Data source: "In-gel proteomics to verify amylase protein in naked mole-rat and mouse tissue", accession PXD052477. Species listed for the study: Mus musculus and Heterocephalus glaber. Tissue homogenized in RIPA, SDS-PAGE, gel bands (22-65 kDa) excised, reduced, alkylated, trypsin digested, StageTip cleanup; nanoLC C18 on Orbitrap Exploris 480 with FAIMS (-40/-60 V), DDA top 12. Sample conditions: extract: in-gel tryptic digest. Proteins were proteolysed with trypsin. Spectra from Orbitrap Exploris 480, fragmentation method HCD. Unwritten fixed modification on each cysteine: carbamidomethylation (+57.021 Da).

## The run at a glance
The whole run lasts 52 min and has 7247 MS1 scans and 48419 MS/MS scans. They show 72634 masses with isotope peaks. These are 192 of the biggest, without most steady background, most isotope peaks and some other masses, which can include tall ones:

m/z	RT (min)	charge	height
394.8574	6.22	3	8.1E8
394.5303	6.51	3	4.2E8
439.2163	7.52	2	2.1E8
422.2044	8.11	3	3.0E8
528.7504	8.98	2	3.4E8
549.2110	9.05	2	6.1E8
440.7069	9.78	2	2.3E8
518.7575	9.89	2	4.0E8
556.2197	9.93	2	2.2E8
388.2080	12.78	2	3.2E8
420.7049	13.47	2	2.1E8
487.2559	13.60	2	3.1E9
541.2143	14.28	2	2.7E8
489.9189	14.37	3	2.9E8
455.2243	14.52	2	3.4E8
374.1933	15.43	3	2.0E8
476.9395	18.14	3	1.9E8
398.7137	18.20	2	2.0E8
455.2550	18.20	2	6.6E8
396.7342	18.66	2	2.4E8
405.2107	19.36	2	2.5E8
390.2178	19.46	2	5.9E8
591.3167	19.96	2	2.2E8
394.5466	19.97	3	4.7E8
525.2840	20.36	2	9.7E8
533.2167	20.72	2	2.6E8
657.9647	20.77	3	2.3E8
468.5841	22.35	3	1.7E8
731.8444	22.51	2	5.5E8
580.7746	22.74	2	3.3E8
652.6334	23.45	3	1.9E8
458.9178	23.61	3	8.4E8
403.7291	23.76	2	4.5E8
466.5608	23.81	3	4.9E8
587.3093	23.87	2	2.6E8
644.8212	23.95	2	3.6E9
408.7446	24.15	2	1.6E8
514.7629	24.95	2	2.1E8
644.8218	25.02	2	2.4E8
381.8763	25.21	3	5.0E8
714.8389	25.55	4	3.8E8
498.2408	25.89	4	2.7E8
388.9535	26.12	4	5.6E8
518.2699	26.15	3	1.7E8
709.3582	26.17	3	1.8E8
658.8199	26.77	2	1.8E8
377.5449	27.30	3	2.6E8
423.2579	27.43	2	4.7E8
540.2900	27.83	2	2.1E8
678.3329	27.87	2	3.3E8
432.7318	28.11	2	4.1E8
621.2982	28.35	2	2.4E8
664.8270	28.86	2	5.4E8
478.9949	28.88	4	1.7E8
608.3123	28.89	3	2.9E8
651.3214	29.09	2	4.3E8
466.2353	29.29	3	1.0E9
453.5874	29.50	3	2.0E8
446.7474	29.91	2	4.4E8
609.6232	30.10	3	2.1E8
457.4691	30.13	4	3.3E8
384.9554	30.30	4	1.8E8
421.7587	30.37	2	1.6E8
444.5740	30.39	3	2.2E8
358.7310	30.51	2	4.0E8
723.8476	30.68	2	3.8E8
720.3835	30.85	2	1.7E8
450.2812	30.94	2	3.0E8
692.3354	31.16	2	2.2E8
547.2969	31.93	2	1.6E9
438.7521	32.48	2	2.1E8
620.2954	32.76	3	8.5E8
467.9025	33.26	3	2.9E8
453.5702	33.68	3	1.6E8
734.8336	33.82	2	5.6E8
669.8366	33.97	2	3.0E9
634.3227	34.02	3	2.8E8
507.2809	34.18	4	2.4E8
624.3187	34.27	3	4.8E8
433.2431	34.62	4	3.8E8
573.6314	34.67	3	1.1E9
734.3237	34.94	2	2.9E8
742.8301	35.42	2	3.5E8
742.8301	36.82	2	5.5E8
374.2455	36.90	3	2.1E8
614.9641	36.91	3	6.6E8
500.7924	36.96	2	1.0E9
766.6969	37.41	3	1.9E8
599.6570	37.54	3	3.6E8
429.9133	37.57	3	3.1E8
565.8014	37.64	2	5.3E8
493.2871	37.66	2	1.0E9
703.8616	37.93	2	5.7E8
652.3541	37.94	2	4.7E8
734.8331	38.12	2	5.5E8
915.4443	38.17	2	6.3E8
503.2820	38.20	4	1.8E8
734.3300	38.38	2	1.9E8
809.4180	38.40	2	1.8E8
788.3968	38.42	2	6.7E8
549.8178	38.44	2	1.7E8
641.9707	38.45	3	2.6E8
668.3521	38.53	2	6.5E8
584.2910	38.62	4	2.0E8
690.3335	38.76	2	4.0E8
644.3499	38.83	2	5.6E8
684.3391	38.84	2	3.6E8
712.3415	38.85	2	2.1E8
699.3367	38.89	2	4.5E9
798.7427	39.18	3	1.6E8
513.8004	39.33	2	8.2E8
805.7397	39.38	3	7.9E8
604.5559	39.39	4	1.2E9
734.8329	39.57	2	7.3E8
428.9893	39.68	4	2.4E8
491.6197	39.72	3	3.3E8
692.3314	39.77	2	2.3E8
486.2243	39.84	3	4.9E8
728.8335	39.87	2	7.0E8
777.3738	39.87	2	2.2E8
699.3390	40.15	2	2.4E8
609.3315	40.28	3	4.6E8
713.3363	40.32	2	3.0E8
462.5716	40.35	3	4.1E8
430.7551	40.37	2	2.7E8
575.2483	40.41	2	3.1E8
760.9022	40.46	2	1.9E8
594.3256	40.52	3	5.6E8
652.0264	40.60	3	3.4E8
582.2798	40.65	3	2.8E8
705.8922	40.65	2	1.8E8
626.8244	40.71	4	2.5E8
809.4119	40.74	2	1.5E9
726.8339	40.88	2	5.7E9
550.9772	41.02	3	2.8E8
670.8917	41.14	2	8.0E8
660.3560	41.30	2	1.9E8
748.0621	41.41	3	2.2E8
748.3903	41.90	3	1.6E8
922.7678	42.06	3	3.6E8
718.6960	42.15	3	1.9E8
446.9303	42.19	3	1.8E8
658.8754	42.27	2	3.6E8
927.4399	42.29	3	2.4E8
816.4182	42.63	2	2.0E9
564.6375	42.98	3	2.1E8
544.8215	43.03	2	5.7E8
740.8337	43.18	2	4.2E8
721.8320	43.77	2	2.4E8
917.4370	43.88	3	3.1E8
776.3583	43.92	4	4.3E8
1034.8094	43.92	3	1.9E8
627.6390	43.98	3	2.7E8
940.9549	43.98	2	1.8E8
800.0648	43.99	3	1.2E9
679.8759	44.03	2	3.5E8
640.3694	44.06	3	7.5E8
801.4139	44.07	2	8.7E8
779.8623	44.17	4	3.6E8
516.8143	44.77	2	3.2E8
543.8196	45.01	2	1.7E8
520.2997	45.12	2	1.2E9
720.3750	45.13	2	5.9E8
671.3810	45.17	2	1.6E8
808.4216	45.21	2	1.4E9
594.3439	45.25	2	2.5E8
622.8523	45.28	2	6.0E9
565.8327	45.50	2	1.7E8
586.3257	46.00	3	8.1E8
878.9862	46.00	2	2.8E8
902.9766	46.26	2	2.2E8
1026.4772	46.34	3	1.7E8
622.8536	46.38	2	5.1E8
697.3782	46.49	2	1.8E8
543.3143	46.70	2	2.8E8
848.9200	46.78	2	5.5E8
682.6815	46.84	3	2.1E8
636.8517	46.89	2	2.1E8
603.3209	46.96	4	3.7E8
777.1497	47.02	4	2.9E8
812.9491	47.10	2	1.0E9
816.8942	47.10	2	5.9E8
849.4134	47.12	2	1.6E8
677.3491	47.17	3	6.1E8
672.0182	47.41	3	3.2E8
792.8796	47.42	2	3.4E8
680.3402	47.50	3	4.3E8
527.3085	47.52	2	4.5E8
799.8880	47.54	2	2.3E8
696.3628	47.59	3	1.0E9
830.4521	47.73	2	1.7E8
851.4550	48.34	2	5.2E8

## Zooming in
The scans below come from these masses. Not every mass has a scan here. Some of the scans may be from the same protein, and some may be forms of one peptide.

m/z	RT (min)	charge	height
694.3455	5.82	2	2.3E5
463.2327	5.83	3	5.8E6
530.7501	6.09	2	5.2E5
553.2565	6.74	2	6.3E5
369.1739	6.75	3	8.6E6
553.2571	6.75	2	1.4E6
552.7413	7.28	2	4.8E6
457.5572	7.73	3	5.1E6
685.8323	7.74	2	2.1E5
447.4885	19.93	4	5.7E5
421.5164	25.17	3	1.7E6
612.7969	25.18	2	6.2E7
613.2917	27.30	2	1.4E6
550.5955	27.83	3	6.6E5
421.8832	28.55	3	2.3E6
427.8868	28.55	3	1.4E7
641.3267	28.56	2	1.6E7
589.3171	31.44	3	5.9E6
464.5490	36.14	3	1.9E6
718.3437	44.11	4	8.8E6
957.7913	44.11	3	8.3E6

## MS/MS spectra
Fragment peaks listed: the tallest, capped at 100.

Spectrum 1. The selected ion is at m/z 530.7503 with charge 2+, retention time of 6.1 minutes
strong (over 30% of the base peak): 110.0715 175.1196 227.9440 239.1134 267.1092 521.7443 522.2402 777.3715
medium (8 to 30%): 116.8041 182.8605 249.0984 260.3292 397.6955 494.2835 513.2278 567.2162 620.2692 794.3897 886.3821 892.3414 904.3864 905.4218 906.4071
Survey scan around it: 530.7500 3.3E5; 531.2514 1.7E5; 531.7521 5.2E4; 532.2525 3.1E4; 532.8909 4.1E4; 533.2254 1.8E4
Best match: HEANDYRR, probability 45%
From: Glial fibrillary acidic protein (Gfap, P03995, Mus musculus), if the peptide is right
Peak identities: immonium H (110.0715), precursor-17^2 (522.2402), y(1) (175.1196), b(2) (267.1092), a(2) (239.1134), y(6)-17 (777.3715), precursor-18^2 (521.7443), y(6)^2 (397.6955), b(5) (567.2162), y(7)-17 (906.4071), b(7) (886.3821), y(3) (494.2835), b(2)-18 (249.0984), y(6) (794.3897), y(7)-18 (905.4218)

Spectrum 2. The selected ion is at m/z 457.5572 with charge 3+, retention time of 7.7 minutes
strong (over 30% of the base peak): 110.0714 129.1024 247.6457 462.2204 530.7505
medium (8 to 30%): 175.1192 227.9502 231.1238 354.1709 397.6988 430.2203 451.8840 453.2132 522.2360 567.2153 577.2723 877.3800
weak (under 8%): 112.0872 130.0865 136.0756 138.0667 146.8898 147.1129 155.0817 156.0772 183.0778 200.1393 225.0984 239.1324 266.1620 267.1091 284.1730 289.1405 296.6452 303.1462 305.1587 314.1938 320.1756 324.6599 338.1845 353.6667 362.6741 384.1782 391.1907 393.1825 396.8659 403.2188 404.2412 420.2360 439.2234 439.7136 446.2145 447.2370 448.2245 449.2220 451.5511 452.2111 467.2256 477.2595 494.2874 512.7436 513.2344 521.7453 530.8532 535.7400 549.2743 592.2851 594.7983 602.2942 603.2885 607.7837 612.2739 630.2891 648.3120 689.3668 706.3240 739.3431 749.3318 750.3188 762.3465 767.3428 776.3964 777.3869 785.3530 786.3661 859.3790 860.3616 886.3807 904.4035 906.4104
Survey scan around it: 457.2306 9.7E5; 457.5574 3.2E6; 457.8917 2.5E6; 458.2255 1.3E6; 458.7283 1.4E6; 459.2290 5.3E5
Best match: (pyro)-QAKHEANDYRR, probability 99%
From: Glial fibrillary acidic protein (Gfap, P03995, Mus musculus)
Peak identities: y(3)^2 (247.6457), y(8)^2 (530.7505), immonium H (110.0714), y(7)^2 (462.2204), b(4)-18 (430.2203), y(6)^2 (397.6988), b(8) (877.3800), y(8)^3 (354.1709), y(1) (175.1192), precursor-17^3 (451.8840), y(7)-18^2 (453.2132), b(5) (577.2723), y(8)-17^2 (522.2360), int(HE) (267.1091), y(3)-17 (477.2595), precursor-18^3 (451.5511), b(8)-17 (860.3616), y(4)-17 (592.2851), y(3)-17^2 (239.1324), b(6) (648.3120), y(8)-18^2 (521.7453), immonium R-17 (112.0872), a(2) (155.0817), y(9)^3 (396.8659), y(4)^2 (305.1587), y(3) (494.2874), int(KH) (266.1620), immonium Y (136.0756), int(AK) (200.1393), y(9)^2 (594.7983), y(7)-17 (906.4104), y(5)-17 (706.3240), y(2)-17 (314.1938), b(8)-18 (859.3790), b(7) (762.3465), y(5)-17^2 (353.6667), b(6)^2 (324.6599), b(5)^2 (289.1405), b(2) (183.0778), y(4)-17^2 (296.6452)

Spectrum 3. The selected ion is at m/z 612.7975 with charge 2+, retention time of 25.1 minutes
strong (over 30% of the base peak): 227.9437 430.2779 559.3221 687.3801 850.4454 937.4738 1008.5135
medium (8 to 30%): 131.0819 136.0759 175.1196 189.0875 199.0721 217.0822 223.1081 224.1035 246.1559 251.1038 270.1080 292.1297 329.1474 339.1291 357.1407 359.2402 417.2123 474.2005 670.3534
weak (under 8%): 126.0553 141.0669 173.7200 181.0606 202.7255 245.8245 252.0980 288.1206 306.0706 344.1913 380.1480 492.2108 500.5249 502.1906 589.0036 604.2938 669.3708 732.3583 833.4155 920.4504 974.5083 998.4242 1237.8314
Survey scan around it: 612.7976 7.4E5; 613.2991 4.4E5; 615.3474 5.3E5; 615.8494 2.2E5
Best match: ESASYQEALAR, probability 99%
From: Glial fibrillary acidic protein (Gfap, P03995, Mus musculus)
Peak identities: y(6) (687.3801), y(8) (937.4738), y(5) (559.3221), y(7) (850.4454), y(4) (430.2779), y(9) (1008.5135), b(4)-18 (357.1407), immonium Y (136.0759), y(6)-17 (670.3534), int(SY-28) (223.1081), b(2)-18 (199.0721), y(1) (175.1196), y(3) (359.2402), y(2) (246.1559), a(2) (189.0875), int(QEA) (329.1474), b(3)-18 (270.1080), b(2) (217.0822), y(7)-17^2 (417.2123), int(SY) (251.1038), int(YQ) (292.1297), y(8)-17 (920.4504), y(6)-18 (669.3708), b(3) (288.1206), y(7)-17 (833.4155), int(YQEA) (492.2108), y(6)^2 (344.1913)

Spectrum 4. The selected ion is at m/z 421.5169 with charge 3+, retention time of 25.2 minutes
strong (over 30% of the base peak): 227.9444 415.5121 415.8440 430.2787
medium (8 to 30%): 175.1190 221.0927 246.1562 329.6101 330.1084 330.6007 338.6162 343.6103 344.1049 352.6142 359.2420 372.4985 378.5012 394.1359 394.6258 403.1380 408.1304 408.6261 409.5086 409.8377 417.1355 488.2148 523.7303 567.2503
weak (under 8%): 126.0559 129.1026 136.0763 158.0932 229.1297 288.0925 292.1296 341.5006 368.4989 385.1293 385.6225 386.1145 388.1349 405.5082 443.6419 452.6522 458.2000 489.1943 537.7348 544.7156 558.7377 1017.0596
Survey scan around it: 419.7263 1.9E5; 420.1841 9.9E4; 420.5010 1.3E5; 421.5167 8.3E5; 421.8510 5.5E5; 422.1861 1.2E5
Against scan 3, this peptide measures about 37.95 Da heavier. The peaks in common include scan 3's y(1), y(2), y(3) and y(4).
Best match: ESASYQEALAR and a calcium ion in place of two protons (+37.947 Da), position not fixed by the fragments, probability 90%
From: Glial fibrillary acidic protein (Gfap, P03995, Mus musculus)
Peak identities: precursor-17^3 (415.8440), precursor-18^3 (415.5121), y(4) (430.2787), y(3) (359.2420), y(1) (175.1190), y(2) (246.1562), y(10)^3 (378.5012), y(9)^2 (523.7303), y(8)^2 (488.2148), y(10)^2 (567.2503), y(2)-17 (229.1297), int(YQ) (292.1296), y(10)-17^2 (558.7377), y(1)-17 (158.0932), immonium Y (136.0763)

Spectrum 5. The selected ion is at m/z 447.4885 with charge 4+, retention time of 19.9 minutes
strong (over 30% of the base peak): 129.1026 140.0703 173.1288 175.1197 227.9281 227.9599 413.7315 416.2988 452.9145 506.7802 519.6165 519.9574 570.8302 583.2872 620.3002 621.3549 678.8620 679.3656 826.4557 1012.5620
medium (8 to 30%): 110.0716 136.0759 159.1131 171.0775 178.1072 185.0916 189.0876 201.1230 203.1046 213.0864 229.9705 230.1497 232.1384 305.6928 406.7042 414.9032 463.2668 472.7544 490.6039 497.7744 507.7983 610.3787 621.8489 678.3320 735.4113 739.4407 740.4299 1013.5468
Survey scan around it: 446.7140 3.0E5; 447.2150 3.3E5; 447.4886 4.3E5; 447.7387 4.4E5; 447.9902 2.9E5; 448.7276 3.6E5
Best match: ETSLDTKSVSEGHLKR, probability 99%
From: Glial fibrillary acidic protein (Gfap, P03995, Mus musculus)
Peak identities: y(9)^2 (506.7802), y(12)^3 (452.9145), y(7) (826.4557), int(SL-28) (173.1288), y(12)^2 iso1 (679.3656), y(7)^2 (413.7315), y(14)^3 (519.6165), y(1) (175.1197), y(9) (1012.5620), y(3) (416.2988), y(12)^2 (678.8620), y(10)^2 (570.8302), y(11)^2 (621.3549), y(5)^2 (305.6928), immonium H (110.0716), y(13)^3 (490.6039), y(5) (610.3787), y(9)-18^2 (497.7744), b(2)-18 (213.0864), y(8)^2 (463.2668), int(TS) (189.0876), int(TK) (230.1497), a(2) (203.1046), int(SL) (201.1230), y(13)^2 (735.4113), int(TS-18) (171.0775)

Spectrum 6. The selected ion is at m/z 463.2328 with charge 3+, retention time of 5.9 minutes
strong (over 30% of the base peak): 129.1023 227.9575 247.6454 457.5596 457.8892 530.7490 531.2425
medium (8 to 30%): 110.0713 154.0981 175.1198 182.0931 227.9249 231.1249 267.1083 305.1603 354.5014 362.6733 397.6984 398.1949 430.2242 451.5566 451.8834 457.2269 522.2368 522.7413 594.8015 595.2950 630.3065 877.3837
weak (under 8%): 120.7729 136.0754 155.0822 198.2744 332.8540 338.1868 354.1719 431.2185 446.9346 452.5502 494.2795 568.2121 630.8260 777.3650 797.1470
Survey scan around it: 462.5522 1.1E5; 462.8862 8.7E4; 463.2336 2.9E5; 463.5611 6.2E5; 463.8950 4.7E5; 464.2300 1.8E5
Against scan 2, the neutral mass is about 17.03 Da heavier. Recurring here: that scan's y(1), y(3), y(3)^2, y(4)^2, y(6)^2, y(8)^2 and y(9)^2.
Best match: QAKHEANDYRR, probability 99%
From: Glial fibrillary acidic protein (Gfap, P03995, Mus musculus)
Peak identities: y(3)^2 (247.6454), precursor-17^3 (457.5596), y(8)^2 (530.7490), precursor-18^3 (457.2269), y(1) (175.1198), y(4)^2 (305.1603), immonium H (110.0713), y(9)^2 (594.8015), b(2)-18 (182.0931), int(HE) (267.1083), y(8)-17^2 iso1 (522.7413), b(8)-17 (877.3837), y(6)^2 (397.6984), y(8)-17^2 (522.2368), y(10)^2 (630.3065), y(3) (494.2795), immonium Y (136.0754), y(6)-17 (777.3650)

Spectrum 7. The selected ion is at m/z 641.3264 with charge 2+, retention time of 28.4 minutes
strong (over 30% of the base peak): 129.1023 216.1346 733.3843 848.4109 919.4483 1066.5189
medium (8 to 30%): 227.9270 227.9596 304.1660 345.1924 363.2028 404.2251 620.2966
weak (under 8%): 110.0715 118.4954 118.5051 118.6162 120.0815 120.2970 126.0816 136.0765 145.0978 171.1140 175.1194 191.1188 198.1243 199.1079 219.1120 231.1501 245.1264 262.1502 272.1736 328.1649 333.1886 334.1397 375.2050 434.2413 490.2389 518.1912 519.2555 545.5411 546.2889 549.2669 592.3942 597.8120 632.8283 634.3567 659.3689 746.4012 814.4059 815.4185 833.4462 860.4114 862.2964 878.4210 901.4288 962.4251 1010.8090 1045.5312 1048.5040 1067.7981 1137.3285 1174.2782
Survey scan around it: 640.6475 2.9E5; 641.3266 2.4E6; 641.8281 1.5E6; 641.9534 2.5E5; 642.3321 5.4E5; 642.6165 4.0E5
Best match: SKFADLTDAASR, probability 99%
From: Glial fibrillary acidic protein (Gfap, P03995, Mus musculus)
Peak identities: y(10) (1066.5189), y(9) (919.4483), y(8) (848.4109), y(7) (733.3843), b(2) (216.1346), y(4) (404.2251), y(6) (620.2966), b(3) (363.2028), b(3)-18 (345.1924), y(5) (519.2555), b(4) (434.2413), y(1) (175.1194), b(2)-18 (198.1243), int(FAD) (334.1397), b(5) (549.2669), y(11)^2 (597.8120), immonium F (120.0815), y(10)-18 (1048.5040), y(9)-18 (901.4288), b(2)-17 (199.1079), y(3) (333.1886), b(8) (878.4210), y(2) (262.1502), int(FA-28) (191.1188), int(FA) (219.1120), b(8)-18 (860.4114), y(2)-17 (245.1264)

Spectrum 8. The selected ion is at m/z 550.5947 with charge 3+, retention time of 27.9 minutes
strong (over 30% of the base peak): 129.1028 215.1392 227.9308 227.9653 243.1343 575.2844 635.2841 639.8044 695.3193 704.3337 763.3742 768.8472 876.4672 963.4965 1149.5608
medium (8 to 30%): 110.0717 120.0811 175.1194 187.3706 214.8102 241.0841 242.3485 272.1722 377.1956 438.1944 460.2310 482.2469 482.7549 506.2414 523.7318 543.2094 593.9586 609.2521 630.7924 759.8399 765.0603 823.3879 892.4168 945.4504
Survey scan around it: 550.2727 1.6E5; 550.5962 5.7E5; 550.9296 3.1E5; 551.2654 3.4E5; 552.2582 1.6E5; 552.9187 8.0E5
Best match: LEEEGQ(deam)SLKEEMAR, probability 95%
From: Glial fibrillary acidic protein (Gfap, P03995, Mus musculus)
Peak identities: a(2) (215.1392), y(6) (763.3742), y(5) (635.2841), y(12)^2 (704.3337), y(11)^2 (639.8044), y(12)-18^2 (695.3193), b(2) (243.1343), y(8) (963.4965), y(10)^2 (575.2844), y(13)^2 (768.8472), y(7) (876.4672), y(10) (1149.5608), y(13)-18^2 (759.8399), y(1) (175.1194), y(8)^2 (482.2469), y(3) (377.1956), y(4) (506.2414)

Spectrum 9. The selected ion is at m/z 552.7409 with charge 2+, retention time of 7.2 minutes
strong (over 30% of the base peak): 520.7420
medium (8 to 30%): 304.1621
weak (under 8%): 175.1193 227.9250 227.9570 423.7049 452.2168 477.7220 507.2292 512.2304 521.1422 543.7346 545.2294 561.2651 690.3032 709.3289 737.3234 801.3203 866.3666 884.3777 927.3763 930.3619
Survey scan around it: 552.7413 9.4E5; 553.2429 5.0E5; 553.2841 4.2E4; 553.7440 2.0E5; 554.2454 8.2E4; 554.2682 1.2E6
Best match: (pyro)-QM(ox)REQEER, probability 99%
From: Glial fibrillary acidic protein (Gfap, P03995, Mus musculus)
Peak identities: precursor-64^2 (520.7420), y(2) (304.1621), b(6)-64 (737.3234), y(1) (175.1193), b(7)-64 (866.3666), b(6) (801.3203), y(5) (690.3032), precursor-18^2 (543.7346), y(4) (561.2651), y(6)^2 (423.7049), b(7) (930.3619)

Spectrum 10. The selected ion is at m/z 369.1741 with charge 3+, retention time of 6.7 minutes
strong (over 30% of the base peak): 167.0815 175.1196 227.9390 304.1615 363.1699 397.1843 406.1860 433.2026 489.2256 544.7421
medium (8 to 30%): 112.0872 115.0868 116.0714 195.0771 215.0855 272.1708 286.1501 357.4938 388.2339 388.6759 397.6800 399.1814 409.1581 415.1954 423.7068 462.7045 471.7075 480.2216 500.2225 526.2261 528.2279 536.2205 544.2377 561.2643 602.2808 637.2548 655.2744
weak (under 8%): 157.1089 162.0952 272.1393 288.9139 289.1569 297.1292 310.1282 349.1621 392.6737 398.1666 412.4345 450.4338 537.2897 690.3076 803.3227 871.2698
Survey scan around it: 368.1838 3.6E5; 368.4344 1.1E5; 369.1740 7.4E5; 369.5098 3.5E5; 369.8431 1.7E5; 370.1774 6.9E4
Compared with scan 9, the neutral mass is about 1.03 Da heavier. Recurring here: that scan's y(1), y(2), y(4), y(5) and y(6)^2.
Best match: QMREQEER, probability 99%
From: Glial fibrillary acidic protein (Gfap, P03995, Mus musculus)
Peak identities: precursor-18^3 (363.1699), y(2) (304.1615), y(7)^2 (489.2256), y(1) (175.1196), y(3) (433.2026), b(3)-17 (399.1814), y(3)-18 (415.1954), y(4)-17 (544.2377), y(2)-18 (286.1501), y(6)^2 (423.7068), immonium R-17 (112.0872), b(4)-17 (528.2279), y(4) (561.2643), y(7)-18^2 (480.2216), b(6)-18^2 (392.6737), y(5) (690.3076), y(1)-18 (157.1089)

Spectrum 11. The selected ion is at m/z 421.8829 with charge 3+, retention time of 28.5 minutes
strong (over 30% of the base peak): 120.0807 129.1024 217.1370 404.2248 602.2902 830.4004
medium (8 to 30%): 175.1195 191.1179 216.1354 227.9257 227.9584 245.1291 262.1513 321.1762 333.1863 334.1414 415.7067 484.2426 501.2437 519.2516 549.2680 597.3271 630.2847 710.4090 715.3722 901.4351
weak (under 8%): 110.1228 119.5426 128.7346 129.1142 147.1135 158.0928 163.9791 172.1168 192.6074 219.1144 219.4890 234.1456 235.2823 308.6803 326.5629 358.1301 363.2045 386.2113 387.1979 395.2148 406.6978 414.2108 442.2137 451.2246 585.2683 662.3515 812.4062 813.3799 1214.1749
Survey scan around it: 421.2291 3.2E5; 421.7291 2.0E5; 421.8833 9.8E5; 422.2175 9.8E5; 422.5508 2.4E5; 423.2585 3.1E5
Compared with scan 7, the neutral mass is about 18.01 Da lighter. Recurring here: scan 7's b(2), b(3), b(5), y(1), y(2), y(3), y(4) and y(5). Moved by the same mass: that scan's y(6) to 602.2902, y(7) to 715.3722, y(8) to 830.4004, y(9) to 901.4351.
Best match: SKFADLT(-h2o)DAASR, probability 55%; else SKFADLTD(-h2o)AASR, probability 30%
Localization is not certain.
From: Glial fibrillary acidic protein (Gfap, P03995, Mus musculus)
Peak identities (best match): immonium F (120.0807), y(4) (404.2248), y(8) (830.4004), y(6) (602.2902), y(5)-18 (501.2437), y(7) (715.3722), y(3) (333.1863), y(2) (262.1513), int(FA-28) (191.1179), b(5) (549.2680), b(2) (216.1354), y(8)^2 (415.7067), y(2)-17 (245.1291), y(5) (519.2516), y(9) (901.4351), int(FAD) (334.1414), y(1) (175.1195), int(FA) (219.1144), b(3) (363.2045), immonium R (129.1142), y(4)-18 (386.2113), y(4)-17 (387.1979), y(9)^2 (451.2246), y(9)-18^2 (442.2137), y(8)-18^2 (406.6978), b(6) (662.3515), y(1)-17 (158.0928), y(8)-17 (813.3799), y(6)-17 (585.2683)

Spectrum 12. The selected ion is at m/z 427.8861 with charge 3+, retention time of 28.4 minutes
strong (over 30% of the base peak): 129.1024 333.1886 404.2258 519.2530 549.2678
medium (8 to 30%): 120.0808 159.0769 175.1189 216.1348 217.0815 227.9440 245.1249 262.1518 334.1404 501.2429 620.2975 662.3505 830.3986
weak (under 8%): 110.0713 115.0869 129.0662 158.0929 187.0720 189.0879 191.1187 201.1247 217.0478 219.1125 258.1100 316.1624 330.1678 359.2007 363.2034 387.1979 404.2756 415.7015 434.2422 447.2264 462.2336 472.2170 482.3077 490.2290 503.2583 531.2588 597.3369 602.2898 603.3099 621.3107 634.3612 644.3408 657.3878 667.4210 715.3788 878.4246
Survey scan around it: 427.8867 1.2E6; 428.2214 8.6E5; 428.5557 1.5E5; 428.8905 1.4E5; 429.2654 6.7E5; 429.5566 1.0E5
Same neutral mass as scan 7, in a different charge state and at about the same time. Recurring here: scan 7's b(5), b(8), y(1), y(2), y(3), y(4), y(5) and y(6).
Best match: SKFADLTDAASR, probability 99%
From: Glial fibrillary acidic protein (Gfap, P03995, Mus musculus)
Peak identities: y(5) (519.2530), y(4) (404.2258), y(3) (333.1886), b(5) (549.2678), y(6) (620.2975), y(2) (262.1518), int(FAD) (334.1404), y(1) (175.1189), immonium F (120.0808), b(2) (216.1348), b(6) (662.3505), int(AS) (159.0769), y(2)-17 (245.1249), y(8)-18 (830.3986), int(TD) (217.0815), y(5)-18 (501.2429), b(4) (434.2422), y(6)-18 (602.2898), b(3) (363.2034), y(3)-17 (316.1624), b(5)-18 (531.2588), b(6)-18 (644.3408), int(FA-28) (191.1187), int(FA) (219.1125), int(AD) (187.0720), y(1)-17 (158.0929), y(8)-18^2 (415.7015), int(TD-28) (189.0879), y(4)-17 (387.1979), int(FADL) (447.2264), int(DLT) (330.1678), y(7)-18 (715.3788), b(8) (878.4246), a(6) (634.3612), int(KFAD) (462.2336), int(DAA) (258.1100)

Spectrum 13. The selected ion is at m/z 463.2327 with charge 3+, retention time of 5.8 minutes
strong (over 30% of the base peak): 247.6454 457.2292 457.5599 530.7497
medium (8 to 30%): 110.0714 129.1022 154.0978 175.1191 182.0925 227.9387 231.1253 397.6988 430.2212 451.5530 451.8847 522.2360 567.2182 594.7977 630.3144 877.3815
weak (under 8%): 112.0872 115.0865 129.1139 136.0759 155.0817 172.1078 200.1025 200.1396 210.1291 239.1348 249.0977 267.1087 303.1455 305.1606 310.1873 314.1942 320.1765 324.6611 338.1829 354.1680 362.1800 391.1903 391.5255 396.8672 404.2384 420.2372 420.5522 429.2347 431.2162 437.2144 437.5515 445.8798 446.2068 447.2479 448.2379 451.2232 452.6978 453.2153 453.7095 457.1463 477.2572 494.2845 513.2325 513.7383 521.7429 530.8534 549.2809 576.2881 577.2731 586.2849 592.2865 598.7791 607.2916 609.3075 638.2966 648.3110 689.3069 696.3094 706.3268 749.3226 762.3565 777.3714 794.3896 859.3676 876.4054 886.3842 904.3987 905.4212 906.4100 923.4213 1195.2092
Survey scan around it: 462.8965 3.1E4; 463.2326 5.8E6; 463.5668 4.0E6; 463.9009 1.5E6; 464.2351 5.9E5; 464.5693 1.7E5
Same precursor as scan 6 and at about the same time. Shared peaks include that scan's y(1), y(3), y(3)^2, y(4)^2, y(6)^2, y(8)^2, y(9)^2 and y(10)^2.
Best match: QAKHEANDYRR, probability 99%
From: Glial fibrillary acidic protein (Gfap, P03995, Mus musculus)
Peak identities: precursor-17^3 (457.5599), y(3)^2 (247.6454), precursor-18^3 (457.2292), y(8)^2 (530.7497), y(9)^2 (594.7977), y(6)^2 (397.6988), y(1) (175.1191), b(2)-18 (182.0925), b(8)-17 (877.3815), immonium H (110.0714), y(8)-17^2 (522.2360), y(10)^2 (630.3144), y(8)^3 (354.1680), b(8)-18 (876.4054), y(3)-17 (477.2572), int(HE) (267.1087), y(9)^3 (396.8672), y(3) (494.2845), y(9)-17^2 (586.2849), y(6)-17 (777.3714), a(2) (172.1078), y(7)-18^2 (453.2153), immonium R-17 (112.0872), y(5)-17 (706.3268), b(5)-17 (577.2731), y(4)-17 (592.2865), y(6) (794.3896), y(2)-17 (314.1942), y(8)-18^2 (521.7429), b(3)-18 (310.1873), y(7)-17 (906.4100), b(10)^2 (607.2916), y(4)^2 (305.1606), int(HE-18) (249.0977), b(6)-17 (648.3110), b(10)-17^2 (598.7791), int(AK) (200.1396), b(7)-17 (762.3565), y(3)-17^2 (239.1348), b(5)-18 (576.2881), y(7)-18 (905.4212), y(5)^2 (362.1800), immonium R (129.1139), b(2) (200.1025), immonium Y (136.0759), y(7)-17^2 (453.7095), y(4) (609.3075), b(4)-18 (447.2479), b(6)-17^2 (324.6611)

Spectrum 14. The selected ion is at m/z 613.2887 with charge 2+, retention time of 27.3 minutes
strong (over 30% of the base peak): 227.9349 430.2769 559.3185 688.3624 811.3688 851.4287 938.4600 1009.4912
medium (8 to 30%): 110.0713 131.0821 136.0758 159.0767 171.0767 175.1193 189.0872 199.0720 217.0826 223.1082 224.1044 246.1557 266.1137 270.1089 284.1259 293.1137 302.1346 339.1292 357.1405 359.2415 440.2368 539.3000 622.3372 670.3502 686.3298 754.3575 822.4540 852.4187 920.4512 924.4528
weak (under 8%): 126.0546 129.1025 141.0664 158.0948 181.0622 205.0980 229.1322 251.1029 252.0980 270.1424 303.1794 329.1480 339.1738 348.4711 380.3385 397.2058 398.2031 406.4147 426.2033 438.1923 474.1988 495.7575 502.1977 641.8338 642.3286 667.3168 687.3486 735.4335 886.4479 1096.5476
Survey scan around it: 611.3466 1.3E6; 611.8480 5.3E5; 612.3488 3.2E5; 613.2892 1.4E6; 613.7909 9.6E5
Against scan 3, the neutral mass is about 0.98 Da heavier. The peaks in common include scan 3's b(2), y(1), y(2), y(3), y(4) and y(5). Shifted by that mass: scan 3's y(6) to 688.3624, y(7) to 851.4287, y(8) to 938.4600, y(9) to 1009.4912.
Best match: ESASYQ(deam)EALAR, probability 99%
From: Glial fibrillary acidic protein (Gfap, P03995, Mus musculus)
Peak identities: y(6) (688.3624), y(7) (851.4287), y(8) (938.4600), y(5) (559.3185), y(9) (1009.4912), y(4) (430.2769), immonium Y (136.0758), y(1) (175.1193), int(SY-28) (223.1082), y(3) (359.2415), b(2)-18 (199.0720), y(6)-18 (670.3502), b(3)-18 (270.1089), b(4)-18 (357.1405), y(2) (246.1557), int(YQ(deam)) (293.1137), a(2) (189.0872), y(8)-18 (920.4512), int(SA) (159.0767), b(2) (217.0826), int(SA-28) (131.0821), int(SY) (251.1029), int(SA-18) (141.0664), y(2)-17 (229.1322), y(1)-17 (158.0948)

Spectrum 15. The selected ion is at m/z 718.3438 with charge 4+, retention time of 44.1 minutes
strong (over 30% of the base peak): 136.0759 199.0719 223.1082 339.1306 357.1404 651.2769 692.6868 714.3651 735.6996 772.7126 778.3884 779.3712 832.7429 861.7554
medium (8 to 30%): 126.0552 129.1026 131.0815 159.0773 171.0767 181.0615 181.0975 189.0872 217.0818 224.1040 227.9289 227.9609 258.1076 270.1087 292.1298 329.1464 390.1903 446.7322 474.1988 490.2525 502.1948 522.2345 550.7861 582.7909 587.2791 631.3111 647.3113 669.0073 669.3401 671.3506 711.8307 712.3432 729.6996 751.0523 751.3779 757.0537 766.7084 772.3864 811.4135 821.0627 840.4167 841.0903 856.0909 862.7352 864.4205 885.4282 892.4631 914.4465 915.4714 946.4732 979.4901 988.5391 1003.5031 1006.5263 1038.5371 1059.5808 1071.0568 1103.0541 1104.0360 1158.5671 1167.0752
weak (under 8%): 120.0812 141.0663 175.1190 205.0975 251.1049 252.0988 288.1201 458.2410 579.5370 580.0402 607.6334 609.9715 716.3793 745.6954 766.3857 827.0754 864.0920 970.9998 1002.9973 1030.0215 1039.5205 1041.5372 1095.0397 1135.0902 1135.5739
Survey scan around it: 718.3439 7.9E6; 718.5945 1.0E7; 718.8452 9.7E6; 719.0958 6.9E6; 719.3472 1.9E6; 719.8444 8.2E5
Against scan 3, the neutral mass is about 1645.77 Da heavier. Recurring here: that scan's b(2), b(3) and y(1). Moved by the same mass, divided by the ion's charge: that scan's y(6)^2 to 1167.0752 (y(20)^2 here).
Best match: ESASYQEALARLEEEGQSLKEEM(ox)AR, probability 99%
From: Glial fibrillary acidic protein (Gfap, P03995, Mus musculus)
Peak identities: y(20)^3 (778.3884), y(19)^3 (735.6996), immonium Y (136.0759), y(21)^3 (832.7429), y(18)^3 (692.6868), y(22)^3 (861.7554), y(6) (779.3712), int(SY-28) (223.1082), b(4)-18 (357.1404), b(2)-18 (199.0719), y(5) (651.2769), y(23)^3 (885.4282), int(QEA) (329.1464), y(19)^2 (1103.0541), y(17)^3 iso1 (669.3401), int(SA-28) (131.0815), y(8) (979.4901), b(3)-18 (270.1087), y(16)^3 (631.3111), a(2) (189.0872), y(17)^3 (669.0073), y(10)^2 (582.7909), y(18)^2 (1038.5371), int(YQ) (292.1298), y(7) (892.4631), y(5)-64 (587.2791), y(8)^2 (490.2525), y(24)^3 (914.4465), b(2) (217.0818), y(4) (522.2345), int(QE) (258.1076), y(18)-64^2 (1006.5263), int(SA) (159.0773), y(11)^2 (647.3113), y(17)^2 iso1 (1003.5031), y(6)^2 (390.1903), y(16)^2 (946.4732), y(20)-17^2 (1158.5671), y(12)^2 (711.8307), y(20)^2 (1167.0752), y(7)^2 (446.7322), y(10)-64^2 (550.7861), int(SY) (251.1049), y(1) (175.1190), b(3) (288.1201), y(17)^2 (1002.9973), int(SA-18) (141.0663), y(15)^3 (607.6334), y(18)-17^2 (1030.0215)

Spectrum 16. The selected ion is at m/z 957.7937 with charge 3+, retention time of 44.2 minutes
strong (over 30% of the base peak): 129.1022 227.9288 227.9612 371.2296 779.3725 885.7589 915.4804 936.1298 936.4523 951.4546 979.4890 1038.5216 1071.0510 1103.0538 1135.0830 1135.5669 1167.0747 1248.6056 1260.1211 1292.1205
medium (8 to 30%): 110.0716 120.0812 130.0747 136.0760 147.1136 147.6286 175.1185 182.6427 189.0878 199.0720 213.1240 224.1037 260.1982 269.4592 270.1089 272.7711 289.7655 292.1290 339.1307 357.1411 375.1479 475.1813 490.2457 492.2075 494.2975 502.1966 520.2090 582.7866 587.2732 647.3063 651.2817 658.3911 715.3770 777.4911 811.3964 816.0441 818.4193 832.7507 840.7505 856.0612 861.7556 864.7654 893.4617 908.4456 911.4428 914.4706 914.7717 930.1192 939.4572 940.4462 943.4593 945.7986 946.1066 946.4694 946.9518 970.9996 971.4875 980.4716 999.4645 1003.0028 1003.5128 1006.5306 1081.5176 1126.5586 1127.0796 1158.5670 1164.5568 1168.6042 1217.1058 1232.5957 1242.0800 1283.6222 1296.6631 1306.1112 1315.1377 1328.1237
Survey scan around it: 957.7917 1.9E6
Best match: ESASYQEALARLEEEGQSLKEEM(ox)AR selected as M+1, probability 99%
From: Glial fibrillary acidic protein (Gfap, P03995, Mus musculus)
Peak identities: y(18)^2 (1038.5216), y(20)^2 (1167.0747), precursor-18^3 (951.4546), y(19)^2 (1103.0538), y(19)-64^2 (1071.0510), y(6) (779.3725), y(22)-64^2 (1260.1211), y(22)^2 (1292.1205), int(LKE) (371.2296), y(21)^2 (1248.6056), y(8) (979.4890), y(20)-17^2 (1158.5670), b(4)-18 (357.1411), y(17)^2 iso1 (1003.5128), b(3)-18 (270.1089), b(2)-18 (199.0720), y(5) (651.2817), y(17)-64^2 (970.9996), y(16)^2 (946.4694), y(8)^2 (490.2457), y(1) (175.1185), a(2) (189.0878), y(11)^2 (647.3063), y(22)-17^2 (1283.6222), immonium Y (136.0760), b(5)-18 (520.2090), y(17)^2 (1003.0028), y(10) (1164.5568), y(10)^2 (582.7866), b(4) (375.1479), int(YQEA) (492.2075), y(6)-64 (715.3770)

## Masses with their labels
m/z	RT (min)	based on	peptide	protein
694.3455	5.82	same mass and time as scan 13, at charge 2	QAKHEANDYRR	Gfap
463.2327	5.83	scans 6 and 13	QAKHEANDYRR	Gfap
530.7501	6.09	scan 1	HEANDYRR (only a guess)	Gfap, if the peptide is right
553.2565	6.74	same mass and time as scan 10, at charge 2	QMREQEER	Gfap
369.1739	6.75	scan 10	QMREQEER	Gfap
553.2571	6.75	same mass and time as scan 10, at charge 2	QMREQEER	Gfap
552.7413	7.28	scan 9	(pyro)-QM(ox)REQEER	Gfap
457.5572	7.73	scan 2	(pyro)-QAKHEANDYRR	Gfap
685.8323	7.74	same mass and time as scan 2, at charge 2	(pyro)-QAKHEANDYRR	Gfap
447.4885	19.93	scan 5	ETSLDTKSVSEGHLKR	Gfap
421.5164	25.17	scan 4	ESASYQEALAR + a calcium ion in place of two protons (+37.947 Da) (site open)	Gfap
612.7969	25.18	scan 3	ESASYQEALAR	Gfap
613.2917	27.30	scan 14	ESASYQ(deam)EALAR	Gfap
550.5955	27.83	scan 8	LEEEGQ(deam)SLKEEMAR	Gfap
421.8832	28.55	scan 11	SKFADLT(-h2o)DAASR (site uncertain)	Gfap
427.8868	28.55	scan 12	SKFADLTDAASR	Gfap
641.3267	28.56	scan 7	SKFADLTDAASR	Gfap
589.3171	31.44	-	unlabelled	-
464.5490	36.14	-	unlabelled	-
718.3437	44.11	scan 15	ESASYQEALARLEEEGQSLKEEM(ox)AR	Gfap
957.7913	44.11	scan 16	ESASYQEALARLEEEGQSLKEEM(ox)AR selected as M+1	Gfap

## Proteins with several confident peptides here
- Scans 2, 3, 4, 5, 6, 7, 8, 9, 10, 11, 12, 13, 14, 15 and 16: 7 peptides of Glial fibrillary acidic protein (Gfap, P03995, Mus musculus). These scans cover residues 256-267, 274-284, 306-313, 317-341 and 388-403 of its 430 residues. Scan 1 may belong here too.